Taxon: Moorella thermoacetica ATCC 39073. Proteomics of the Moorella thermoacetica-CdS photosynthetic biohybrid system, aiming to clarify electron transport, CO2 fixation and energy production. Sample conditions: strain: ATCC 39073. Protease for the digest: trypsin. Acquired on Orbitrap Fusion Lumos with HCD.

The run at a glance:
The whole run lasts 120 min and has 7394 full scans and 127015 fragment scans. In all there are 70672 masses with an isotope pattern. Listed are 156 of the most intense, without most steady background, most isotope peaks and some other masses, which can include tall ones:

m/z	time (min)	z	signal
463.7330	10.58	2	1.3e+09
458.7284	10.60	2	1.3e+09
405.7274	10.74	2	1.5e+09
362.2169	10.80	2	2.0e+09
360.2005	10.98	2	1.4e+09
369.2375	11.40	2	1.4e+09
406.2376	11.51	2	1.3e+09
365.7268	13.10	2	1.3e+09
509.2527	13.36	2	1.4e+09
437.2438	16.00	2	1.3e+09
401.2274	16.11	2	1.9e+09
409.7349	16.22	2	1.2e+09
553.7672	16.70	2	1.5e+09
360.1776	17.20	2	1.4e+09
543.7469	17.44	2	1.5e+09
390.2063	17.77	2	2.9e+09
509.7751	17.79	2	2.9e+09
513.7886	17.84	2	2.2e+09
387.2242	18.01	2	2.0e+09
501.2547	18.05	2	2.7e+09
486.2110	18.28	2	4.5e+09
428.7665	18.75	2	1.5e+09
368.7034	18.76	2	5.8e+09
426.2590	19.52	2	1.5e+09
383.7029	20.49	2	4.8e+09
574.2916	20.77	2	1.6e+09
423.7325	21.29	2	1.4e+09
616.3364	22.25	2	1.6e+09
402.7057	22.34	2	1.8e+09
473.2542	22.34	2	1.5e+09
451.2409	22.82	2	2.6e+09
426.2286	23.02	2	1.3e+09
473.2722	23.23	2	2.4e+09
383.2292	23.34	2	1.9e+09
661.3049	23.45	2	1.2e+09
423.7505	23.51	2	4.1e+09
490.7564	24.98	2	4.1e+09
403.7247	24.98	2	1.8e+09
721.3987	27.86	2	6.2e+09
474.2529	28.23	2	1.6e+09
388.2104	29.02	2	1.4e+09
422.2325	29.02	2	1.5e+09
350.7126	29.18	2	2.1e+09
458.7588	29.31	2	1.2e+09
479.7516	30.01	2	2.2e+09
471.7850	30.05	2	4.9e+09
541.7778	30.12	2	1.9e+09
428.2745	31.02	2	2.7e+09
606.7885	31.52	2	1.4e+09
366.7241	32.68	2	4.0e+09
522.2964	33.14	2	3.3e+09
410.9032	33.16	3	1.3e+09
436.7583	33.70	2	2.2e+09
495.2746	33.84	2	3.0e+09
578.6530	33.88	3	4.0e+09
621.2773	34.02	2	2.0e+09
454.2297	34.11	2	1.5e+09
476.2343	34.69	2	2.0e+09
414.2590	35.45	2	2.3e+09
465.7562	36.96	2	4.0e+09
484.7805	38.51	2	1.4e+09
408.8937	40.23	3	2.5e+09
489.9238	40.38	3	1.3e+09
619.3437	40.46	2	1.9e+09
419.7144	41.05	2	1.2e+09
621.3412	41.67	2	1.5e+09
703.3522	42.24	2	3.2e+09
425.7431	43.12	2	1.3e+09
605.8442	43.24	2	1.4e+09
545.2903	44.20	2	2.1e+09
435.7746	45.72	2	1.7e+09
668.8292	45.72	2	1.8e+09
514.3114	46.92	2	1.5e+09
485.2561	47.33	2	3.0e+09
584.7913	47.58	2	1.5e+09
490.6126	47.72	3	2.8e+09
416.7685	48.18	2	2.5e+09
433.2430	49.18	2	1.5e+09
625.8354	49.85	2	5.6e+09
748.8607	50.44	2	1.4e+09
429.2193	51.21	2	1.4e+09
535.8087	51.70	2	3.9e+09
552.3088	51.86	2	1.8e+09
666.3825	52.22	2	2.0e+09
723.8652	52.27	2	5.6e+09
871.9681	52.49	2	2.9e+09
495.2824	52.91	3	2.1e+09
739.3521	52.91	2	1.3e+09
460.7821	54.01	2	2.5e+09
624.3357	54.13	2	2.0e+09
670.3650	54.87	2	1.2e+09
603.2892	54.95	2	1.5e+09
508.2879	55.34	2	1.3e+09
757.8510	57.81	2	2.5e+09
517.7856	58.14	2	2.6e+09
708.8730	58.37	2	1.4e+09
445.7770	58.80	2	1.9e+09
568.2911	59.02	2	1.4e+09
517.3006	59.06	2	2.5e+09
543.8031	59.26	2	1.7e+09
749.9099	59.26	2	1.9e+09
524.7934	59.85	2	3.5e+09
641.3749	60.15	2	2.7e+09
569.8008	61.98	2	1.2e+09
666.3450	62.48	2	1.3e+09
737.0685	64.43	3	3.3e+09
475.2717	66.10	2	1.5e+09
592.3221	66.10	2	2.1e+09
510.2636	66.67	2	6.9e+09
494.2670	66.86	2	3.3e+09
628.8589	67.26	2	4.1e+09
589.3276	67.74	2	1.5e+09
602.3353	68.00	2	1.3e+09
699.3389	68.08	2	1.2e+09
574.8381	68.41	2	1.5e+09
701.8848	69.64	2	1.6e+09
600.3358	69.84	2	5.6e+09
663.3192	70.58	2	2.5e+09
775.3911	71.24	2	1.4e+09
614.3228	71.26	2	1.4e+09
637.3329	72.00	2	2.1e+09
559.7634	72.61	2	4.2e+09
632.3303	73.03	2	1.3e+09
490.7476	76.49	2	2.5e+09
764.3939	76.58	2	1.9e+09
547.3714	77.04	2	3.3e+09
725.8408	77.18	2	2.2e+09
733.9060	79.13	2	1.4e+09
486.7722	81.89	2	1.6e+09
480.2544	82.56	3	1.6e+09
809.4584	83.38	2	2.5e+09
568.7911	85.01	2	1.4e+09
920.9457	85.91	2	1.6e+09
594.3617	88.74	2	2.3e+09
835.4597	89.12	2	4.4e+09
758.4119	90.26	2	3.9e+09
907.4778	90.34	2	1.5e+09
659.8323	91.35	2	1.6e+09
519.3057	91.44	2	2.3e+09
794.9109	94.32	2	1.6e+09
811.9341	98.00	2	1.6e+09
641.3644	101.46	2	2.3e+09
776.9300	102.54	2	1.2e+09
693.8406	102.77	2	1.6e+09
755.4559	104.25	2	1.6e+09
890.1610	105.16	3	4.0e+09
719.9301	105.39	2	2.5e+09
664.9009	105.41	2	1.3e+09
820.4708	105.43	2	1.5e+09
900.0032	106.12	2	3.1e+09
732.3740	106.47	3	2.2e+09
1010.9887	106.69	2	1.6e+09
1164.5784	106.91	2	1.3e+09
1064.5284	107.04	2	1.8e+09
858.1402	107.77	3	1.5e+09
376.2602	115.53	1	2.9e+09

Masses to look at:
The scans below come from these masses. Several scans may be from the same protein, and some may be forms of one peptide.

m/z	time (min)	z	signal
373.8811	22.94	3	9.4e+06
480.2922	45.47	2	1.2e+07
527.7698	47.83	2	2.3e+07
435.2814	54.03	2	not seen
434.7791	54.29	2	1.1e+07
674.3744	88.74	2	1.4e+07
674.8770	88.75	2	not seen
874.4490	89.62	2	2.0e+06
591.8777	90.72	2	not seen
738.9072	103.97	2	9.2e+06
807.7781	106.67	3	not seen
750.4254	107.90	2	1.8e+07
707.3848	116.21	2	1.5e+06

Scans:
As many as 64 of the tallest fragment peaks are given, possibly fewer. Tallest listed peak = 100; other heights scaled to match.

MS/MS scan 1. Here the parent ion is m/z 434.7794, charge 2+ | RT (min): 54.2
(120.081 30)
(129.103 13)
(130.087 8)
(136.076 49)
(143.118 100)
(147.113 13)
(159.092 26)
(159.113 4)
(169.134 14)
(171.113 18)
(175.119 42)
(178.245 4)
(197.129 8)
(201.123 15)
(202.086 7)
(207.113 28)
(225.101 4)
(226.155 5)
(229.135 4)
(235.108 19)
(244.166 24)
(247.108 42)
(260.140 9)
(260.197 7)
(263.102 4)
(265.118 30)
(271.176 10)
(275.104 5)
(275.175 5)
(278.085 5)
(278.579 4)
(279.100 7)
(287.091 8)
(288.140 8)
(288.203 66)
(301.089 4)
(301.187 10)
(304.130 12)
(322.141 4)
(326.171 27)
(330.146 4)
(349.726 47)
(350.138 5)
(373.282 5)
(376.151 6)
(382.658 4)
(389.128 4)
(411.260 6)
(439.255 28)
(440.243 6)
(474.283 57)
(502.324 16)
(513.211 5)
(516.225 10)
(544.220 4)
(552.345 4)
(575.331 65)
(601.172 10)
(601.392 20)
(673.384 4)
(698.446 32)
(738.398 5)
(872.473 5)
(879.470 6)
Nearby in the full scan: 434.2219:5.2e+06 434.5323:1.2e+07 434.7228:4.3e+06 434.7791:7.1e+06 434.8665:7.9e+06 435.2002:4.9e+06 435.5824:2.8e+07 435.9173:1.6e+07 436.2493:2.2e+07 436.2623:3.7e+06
Peak assignments:
ion	m/z
y1	147.113
y2	260.197
y3	373.282
y4	502.324
y5	601.392
y6	698.446
y6^2	349.726
b2	171.113
y1-H2O	129.103
y1-NH3	130.087
a2	143.118
int PVE	326.171
int LPVE	439.255
Likeliest peptide: GLPVEIIK (very high)
From: ATP phosphoribosyltransferase (hisG, Q2RGV7)

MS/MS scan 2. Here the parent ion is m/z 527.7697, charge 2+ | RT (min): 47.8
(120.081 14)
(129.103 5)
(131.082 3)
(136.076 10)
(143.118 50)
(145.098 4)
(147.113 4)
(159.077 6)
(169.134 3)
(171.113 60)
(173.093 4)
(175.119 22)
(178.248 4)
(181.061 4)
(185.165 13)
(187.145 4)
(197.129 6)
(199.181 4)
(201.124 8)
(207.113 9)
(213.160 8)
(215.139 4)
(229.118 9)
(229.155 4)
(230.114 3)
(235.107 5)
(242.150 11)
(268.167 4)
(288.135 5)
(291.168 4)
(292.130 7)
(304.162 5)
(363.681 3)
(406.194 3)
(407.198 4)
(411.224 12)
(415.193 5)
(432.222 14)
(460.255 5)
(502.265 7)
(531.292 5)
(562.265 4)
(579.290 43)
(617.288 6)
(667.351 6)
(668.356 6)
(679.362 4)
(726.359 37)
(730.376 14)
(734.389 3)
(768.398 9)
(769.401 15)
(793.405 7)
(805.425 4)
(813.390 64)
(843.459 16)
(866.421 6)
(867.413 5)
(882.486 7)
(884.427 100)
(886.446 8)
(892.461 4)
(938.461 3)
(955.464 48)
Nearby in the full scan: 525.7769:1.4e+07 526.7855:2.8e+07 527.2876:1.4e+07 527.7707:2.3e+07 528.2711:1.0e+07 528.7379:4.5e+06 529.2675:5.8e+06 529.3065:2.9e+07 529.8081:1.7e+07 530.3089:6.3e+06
Peak assignments:
ion	m/z
y1	175.119
y2	304.162
y3	432.222
y4	579.290
y5	726.359
y5^2	363.681
y6	813.390
y6^2	407.198
y7	884.427
y8	955.464
b2	171.113
b3	242.150
y3-NH3	415.193
y4-NH3	562.265
y7-H2O	866.421
a2	143.118
int AS-CO	131.082
int AS	159.077
int SF-CO	207.113
int AAS	230.114
int SF	235.107
imm F	120.081
Likeliest peptide: VAASFFQER (very high)
From: ATP phosphoribosyltransferase (hisG, Q2RGV7)

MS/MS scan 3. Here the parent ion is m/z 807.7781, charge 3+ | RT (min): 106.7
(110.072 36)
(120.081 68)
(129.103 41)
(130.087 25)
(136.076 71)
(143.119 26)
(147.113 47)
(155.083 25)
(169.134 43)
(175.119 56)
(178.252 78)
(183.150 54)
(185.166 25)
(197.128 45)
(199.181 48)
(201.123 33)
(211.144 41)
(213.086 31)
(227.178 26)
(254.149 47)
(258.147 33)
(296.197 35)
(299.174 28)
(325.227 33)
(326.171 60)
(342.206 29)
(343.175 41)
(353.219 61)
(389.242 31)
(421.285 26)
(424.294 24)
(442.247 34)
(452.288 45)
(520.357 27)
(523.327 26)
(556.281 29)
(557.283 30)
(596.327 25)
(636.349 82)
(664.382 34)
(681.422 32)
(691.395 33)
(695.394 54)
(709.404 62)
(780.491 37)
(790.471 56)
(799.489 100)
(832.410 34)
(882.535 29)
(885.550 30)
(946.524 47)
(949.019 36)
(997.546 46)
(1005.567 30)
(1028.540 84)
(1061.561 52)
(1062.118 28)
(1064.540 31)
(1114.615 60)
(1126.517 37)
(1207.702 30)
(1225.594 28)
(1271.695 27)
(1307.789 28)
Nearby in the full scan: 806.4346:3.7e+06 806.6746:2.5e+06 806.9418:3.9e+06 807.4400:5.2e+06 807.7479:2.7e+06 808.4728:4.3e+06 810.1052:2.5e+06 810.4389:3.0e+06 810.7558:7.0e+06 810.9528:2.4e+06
Peak assignments: nothing assigned
Likeliest peptide: unidentified

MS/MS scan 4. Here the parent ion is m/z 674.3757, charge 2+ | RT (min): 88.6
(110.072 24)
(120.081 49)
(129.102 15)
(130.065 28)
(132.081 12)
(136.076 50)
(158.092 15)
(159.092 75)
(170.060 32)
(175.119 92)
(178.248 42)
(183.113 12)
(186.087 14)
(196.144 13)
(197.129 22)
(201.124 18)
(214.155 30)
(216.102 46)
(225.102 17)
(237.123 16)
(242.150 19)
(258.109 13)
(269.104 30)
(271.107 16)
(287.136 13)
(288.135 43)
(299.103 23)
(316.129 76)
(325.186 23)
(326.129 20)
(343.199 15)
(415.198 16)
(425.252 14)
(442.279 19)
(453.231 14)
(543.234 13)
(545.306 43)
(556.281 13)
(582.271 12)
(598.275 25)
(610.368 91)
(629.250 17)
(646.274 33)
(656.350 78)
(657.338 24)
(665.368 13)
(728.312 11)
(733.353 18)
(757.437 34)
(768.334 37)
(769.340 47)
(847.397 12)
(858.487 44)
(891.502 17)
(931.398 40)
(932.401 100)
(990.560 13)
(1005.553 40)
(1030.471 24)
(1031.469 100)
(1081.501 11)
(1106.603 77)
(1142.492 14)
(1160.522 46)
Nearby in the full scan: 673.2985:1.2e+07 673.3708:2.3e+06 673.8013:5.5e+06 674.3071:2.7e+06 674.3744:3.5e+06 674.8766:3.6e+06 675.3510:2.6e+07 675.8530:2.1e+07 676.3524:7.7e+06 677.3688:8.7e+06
Peak assignments:
ion	m/z
y1	175.119
y4	442.279
y6	610.368
y7	757.437
y8	858.487
y9	1005.553
y10	1106.603
b2	242.150
b3	343.199
y1-NH3	158.092
y4-NH3	425.252
b3-H2O	325.186
a2	214.155
prec-H2O^2	665.368
imm F	120.081
Likeliest peptide: QLTFTFPAPGIR (very high)
From: ATP phosphoribosyltransferase (hisG, Q2RGV7)
Looks chimeric with: WEVYGEEMFR/2 at m/z 673.30, with b2 316.129, b3 415.198, y3 453.231, y4 582.271, y6 768.334, y7 931.398, y8 1030.471

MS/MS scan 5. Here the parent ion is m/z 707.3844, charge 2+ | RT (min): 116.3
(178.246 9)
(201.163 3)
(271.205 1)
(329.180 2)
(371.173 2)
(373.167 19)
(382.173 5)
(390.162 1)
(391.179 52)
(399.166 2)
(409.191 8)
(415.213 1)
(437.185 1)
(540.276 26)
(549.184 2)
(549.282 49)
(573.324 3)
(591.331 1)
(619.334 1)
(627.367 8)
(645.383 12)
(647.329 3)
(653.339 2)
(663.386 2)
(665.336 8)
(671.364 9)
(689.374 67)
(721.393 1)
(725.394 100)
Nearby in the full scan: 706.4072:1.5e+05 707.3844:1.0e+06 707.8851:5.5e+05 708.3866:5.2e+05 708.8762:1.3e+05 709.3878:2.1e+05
Peak assignments: nothing assigned
Likeliest peptide: no reliable match

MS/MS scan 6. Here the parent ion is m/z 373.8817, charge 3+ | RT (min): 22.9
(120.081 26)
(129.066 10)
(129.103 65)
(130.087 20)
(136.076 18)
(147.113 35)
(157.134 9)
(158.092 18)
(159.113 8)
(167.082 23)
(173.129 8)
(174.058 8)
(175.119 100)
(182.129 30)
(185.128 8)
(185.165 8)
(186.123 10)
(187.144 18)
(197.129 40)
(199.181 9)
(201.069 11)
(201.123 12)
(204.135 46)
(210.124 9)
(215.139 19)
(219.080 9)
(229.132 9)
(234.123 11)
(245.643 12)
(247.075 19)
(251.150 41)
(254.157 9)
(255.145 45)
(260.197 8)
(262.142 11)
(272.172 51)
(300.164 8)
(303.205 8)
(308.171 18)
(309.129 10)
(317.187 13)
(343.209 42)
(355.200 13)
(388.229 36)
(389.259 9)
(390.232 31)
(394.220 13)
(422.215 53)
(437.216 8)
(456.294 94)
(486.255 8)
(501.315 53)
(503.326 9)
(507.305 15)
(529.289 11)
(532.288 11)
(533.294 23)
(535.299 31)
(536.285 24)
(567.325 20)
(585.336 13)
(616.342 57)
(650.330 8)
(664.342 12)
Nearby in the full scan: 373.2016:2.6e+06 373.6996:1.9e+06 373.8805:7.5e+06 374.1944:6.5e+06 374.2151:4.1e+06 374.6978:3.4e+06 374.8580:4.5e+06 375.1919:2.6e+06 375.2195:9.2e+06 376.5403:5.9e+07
Peak assignments:
ion	m/z
y1	175.119
y2	272.172
y3	343.209
y4	456.294
y5	585.336
b2	251.150
b3	308.171
b4	422.215
b5	535.299
b6	664.342
y1-NH3	158.092
y2-NH3	255.145
y5-H2O	567.325
a4	394.220
a5	507.305
int HGN	309.129
Likeliest peptide: LHGNIELAPR (very high)
From: ATP phosphoribosyltransferase (hisG, Q2RGV7)

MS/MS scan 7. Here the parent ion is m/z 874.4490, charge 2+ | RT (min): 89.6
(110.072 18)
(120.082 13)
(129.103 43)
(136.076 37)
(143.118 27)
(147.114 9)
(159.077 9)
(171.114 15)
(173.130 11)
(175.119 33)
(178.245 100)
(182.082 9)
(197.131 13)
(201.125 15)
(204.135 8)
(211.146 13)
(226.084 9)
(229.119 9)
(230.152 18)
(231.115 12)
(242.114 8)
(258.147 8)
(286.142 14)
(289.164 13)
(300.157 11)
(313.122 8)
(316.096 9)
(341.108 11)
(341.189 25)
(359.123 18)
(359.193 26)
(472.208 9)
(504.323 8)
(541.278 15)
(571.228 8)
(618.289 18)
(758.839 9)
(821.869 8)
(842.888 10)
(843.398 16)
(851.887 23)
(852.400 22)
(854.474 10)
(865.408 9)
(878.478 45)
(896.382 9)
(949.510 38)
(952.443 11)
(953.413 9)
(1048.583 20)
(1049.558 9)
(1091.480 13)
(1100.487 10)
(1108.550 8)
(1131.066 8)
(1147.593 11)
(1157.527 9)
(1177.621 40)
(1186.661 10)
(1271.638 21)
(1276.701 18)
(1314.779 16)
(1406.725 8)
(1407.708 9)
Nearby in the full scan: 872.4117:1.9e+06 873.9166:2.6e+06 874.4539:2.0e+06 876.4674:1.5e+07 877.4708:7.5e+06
Peak assignments:
ion	m/z
y1	175.119
y8	878.478
y9	949.510
y10	1048.583
y11	1177.621
y12	1276.701
b3	359.123
b4	472.208
b2-H2O	226.084
b3-H2O	341.108
b8-H2O	852.400
int EVA	300.157
imm F	120.082
Likeliest peptide: ENDLVEVAPIFSSTAR (high)
From: ATP phosphoribosyltransferase (hisG, Q2RGV7)

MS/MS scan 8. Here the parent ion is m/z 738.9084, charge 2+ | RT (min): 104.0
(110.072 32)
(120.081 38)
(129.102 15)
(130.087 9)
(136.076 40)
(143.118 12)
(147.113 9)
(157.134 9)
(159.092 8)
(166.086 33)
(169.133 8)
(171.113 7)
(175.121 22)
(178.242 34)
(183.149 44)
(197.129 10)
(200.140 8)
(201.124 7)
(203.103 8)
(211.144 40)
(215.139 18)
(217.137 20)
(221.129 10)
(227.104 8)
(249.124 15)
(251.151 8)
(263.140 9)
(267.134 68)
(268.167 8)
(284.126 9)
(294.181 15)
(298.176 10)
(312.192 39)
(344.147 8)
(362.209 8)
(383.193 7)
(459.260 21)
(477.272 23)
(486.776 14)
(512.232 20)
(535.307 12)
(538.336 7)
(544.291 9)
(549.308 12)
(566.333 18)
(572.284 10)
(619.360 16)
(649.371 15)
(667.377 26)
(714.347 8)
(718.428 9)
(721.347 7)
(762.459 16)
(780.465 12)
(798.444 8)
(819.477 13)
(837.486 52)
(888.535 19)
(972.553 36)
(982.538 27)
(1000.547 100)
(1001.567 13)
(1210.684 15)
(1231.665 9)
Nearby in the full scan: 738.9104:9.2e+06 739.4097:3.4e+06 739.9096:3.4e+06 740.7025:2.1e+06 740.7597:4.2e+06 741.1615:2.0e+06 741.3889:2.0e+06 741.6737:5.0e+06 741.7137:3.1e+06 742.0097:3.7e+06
Peak assignments: nothing assigned
Likeliest peptide: unidentified

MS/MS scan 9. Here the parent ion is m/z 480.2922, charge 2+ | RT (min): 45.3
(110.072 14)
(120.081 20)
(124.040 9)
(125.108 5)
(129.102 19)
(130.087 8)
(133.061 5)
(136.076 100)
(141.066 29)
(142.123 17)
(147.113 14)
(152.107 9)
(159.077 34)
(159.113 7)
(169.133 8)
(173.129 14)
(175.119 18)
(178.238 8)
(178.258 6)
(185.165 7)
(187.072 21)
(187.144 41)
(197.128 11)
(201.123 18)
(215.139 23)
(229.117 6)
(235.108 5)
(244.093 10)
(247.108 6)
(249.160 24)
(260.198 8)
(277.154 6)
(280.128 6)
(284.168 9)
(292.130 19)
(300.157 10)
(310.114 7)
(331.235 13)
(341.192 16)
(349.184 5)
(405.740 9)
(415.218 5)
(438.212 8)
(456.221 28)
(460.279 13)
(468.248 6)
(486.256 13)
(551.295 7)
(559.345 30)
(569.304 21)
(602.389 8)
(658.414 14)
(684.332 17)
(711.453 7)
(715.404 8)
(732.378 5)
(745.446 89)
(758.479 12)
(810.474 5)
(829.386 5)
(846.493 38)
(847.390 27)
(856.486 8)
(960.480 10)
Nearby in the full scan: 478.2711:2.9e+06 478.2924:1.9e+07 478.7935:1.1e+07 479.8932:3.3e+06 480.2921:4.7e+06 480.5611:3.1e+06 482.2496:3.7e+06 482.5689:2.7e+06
Peak assignments:
ion	m/z
y1	147.113
y2	260.198
y3	331.235
y4	460.279
y5	559.345
y6	658.414
y7	745.446
y8	846.493
b2	215.139
y1-H2O	129.102
y1-NH3	130.087
b2-H2O	197.128
a2	187.144
int VEA	300.157
int SVVE	415.218
Likeliest peptide: LTSVVEALK (very high)
From: ATP phosphoribosyltransferase (hisG, Q2RGV7)
Looks chimeric with: GEGAYLYDIDGHK/3 at m/z 479.89, with b2 187.072, b3 244.093, y3 341.192, y4 456.221, y5 569.304, y6 684.332, y8 960.480

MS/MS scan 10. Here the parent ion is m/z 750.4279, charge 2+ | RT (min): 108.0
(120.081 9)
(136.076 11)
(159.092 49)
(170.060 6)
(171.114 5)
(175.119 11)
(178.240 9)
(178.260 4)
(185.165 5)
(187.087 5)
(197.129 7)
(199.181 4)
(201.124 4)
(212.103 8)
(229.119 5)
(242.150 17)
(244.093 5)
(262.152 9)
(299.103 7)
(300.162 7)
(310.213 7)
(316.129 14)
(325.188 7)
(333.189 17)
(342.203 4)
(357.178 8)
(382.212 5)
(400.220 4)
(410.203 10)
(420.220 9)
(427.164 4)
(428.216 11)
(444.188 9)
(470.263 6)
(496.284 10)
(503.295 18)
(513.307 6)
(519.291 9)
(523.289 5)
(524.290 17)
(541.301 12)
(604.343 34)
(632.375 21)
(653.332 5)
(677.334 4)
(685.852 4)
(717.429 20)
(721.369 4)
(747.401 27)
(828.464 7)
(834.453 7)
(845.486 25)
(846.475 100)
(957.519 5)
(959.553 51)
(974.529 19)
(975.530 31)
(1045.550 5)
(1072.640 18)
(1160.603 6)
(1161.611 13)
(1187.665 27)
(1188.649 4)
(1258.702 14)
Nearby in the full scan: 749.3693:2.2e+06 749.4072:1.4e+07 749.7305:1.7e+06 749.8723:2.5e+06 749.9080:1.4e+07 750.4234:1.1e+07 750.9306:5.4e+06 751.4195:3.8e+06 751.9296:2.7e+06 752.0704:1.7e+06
Peak assignments:
ion	m/z
y1	175.119
y3	333.189
y4	420.220
y5	519.291
y6	632.375
y7	747.401
y8	846.475
y9	959.553
y10	1072.640
y11	1187.665
y12	1258.702
b3	242.150
b5	428.216
b6	541.301
y8-H2O	828.464
b5-H2O	410.203
b6-H2O	523.289
a5	400.220
a6	513.307
int GL	171.114
int DL-CO	201.124
int DL	229.119
int DLI	342.203
int GLAD	357.178
Likeliest peptide: AGLADLIVDIVSTGR (very high)
From: ATP phosphoribosyltransferase (hisG, Q2RGV7)

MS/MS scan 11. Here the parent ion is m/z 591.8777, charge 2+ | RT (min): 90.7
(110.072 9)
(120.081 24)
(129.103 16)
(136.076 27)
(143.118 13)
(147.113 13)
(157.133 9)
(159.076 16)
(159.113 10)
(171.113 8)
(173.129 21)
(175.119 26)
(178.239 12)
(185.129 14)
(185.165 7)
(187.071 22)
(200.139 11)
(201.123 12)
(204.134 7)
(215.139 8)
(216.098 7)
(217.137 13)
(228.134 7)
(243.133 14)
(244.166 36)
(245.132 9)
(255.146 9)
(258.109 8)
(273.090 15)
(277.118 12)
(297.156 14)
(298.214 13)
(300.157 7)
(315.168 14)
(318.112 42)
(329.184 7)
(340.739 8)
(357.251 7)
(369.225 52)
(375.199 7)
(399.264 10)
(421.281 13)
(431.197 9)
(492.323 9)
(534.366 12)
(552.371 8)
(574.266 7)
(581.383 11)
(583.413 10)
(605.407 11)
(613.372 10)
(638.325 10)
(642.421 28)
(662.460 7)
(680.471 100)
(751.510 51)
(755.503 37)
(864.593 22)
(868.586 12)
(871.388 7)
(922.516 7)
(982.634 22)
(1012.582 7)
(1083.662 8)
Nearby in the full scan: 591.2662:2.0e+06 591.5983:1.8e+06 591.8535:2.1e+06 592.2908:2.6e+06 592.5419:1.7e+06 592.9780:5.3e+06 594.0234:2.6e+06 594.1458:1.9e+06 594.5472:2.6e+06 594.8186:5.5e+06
Peak assignments:
ion	m/z
y1	147.113
y2	244.166
y3	357.251
y6	642.421
y7	755.503
y8	868.586
y9	982.634
b2	201.123
b3	315.168
y1-H2O	129.103
b3-H2O	297.156
a2	173.129
int LAL	298.214
int TNL	329.184
int LTLA	399.264
Likeliest peptide: VTNLLTLALPK (very high)
From: ATP phosphoribosyltransferase (hisG, Q2RGV7)
Looks chimeric with: DAMLAPPLLLK/2 at m/z 591.35, with b2 187.071, b3 318.112, b4 431.197, y6 680.471, y7 751.510, y8 864.593

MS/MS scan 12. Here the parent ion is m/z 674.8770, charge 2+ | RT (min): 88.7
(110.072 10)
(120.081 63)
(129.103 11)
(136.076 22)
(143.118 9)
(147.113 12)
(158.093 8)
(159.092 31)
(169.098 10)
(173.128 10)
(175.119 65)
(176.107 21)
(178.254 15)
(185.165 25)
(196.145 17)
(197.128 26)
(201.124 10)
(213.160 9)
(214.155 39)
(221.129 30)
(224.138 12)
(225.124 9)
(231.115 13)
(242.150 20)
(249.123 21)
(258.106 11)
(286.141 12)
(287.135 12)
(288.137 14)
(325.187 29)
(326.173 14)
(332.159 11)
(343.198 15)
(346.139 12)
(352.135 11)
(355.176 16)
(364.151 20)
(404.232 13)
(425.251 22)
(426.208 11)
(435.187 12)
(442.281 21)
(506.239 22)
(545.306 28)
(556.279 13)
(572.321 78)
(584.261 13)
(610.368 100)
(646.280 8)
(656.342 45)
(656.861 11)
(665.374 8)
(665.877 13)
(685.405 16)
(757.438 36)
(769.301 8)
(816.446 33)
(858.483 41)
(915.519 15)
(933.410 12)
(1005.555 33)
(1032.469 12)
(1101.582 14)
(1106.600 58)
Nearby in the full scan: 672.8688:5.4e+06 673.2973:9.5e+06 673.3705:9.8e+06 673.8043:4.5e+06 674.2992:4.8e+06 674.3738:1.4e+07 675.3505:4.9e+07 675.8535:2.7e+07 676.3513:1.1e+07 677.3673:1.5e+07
Peak assignments:
ion	m/z
y1	175.119
y4	442.281
y6	610.368
y7	757.438
y8	858.483
y9	1005.555
y10	1106.600
b2	242.150
b3	343.198
y1-NH3	158.093
y4-NH3	425.251
b2-H2O	224.138
b2-NH3	225.124
b3-H2O	325.187
b3-NH3	326.173
a2	214.155
prec-H2O^2	665.374
int PA	169.098
int TF-CO	221.129
int TF-H2O	231.115
int TF	249.123
imm F	120.081
prec-H2O^2 iso1	665.877
Likeliest peptide: QLTFTFPAPGIR as its M+1 isotope (very high)
From: ATP phosphoribosyltransferase (hisG, Q2RGV7)

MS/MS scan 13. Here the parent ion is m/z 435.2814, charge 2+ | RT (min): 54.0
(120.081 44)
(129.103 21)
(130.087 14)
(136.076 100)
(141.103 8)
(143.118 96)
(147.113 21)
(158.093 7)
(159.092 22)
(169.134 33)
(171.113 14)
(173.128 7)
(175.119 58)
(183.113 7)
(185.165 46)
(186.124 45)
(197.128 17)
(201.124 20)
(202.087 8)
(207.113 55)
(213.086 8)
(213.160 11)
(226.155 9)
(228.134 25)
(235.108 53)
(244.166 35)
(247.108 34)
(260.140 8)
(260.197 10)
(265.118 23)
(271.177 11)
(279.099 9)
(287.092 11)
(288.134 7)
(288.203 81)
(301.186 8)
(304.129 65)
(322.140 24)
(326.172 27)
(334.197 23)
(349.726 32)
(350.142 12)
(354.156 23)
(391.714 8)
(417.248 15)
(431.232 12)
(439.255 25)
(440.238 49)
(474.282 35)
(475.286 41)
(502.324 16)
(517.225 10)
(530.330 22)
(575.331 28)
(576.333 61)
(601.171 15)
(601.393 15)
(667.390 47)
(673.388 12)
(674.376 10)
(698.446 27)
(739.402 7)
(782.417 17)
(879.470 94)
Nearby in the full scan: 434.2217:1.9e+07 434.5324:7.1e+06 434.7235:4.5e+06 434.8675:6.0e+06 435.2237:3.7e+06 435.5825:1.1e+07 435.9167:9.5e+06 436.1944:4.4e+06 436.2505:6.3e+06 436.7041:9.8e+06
Peak assignments:
ion	m/z
y1	147.113
y2	260.197
y4	502.324
y5	601.393
y6	698.446
y6^2	349.726
b2	171.113
y1-H2O	129.103
y1-NH3	130.087
a2	143.118
Likeliest peptide: GLPVEIIK as its M+1 isotope (moderate)
From: ATP phosphoribosyltransferase (hisG, Q2RGV7), if the peptide is right

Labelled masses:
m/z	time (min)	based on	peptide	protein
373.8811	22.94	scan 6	LHGNIELAPR	hisG
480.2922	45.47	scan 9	LTSVVEALK	hisG
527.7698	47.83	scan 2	VAASFFQER	hisG
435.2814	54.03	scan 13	GLPVEIIK as its M+1 isotope (uncertain)	hisG, if the peptide is right
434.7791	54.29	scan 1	GLPVEIIK	hisG
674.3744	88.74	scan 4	QLTFTFPAPGIR	hisG
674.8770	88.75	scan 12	QLTFTFPAPGIR as its M+1 isotope	hisG
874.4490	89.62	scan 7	ENDLVEVAPIFSSTAR	hisG
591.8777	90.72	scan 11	VTNLLTLALPK	hisG
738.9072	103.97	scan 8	unassigned	-
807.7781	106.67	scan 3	unassigned	-
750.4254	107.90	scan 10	AGLADLIVDIVSTGR	hisG
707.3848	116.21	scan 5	unassigned	-

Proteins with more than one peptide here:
- Scans 1, 2, 4, 6, 7, 9, 10, 11 and 12: 8 peptides of ATP phosphoribosyltransferase (hisG, Q2RGV7). These scans cover residues 2-12, 39-50, 131-172, 176-191 and 206-214 of its 228 residues. Scan 13 may belong here too.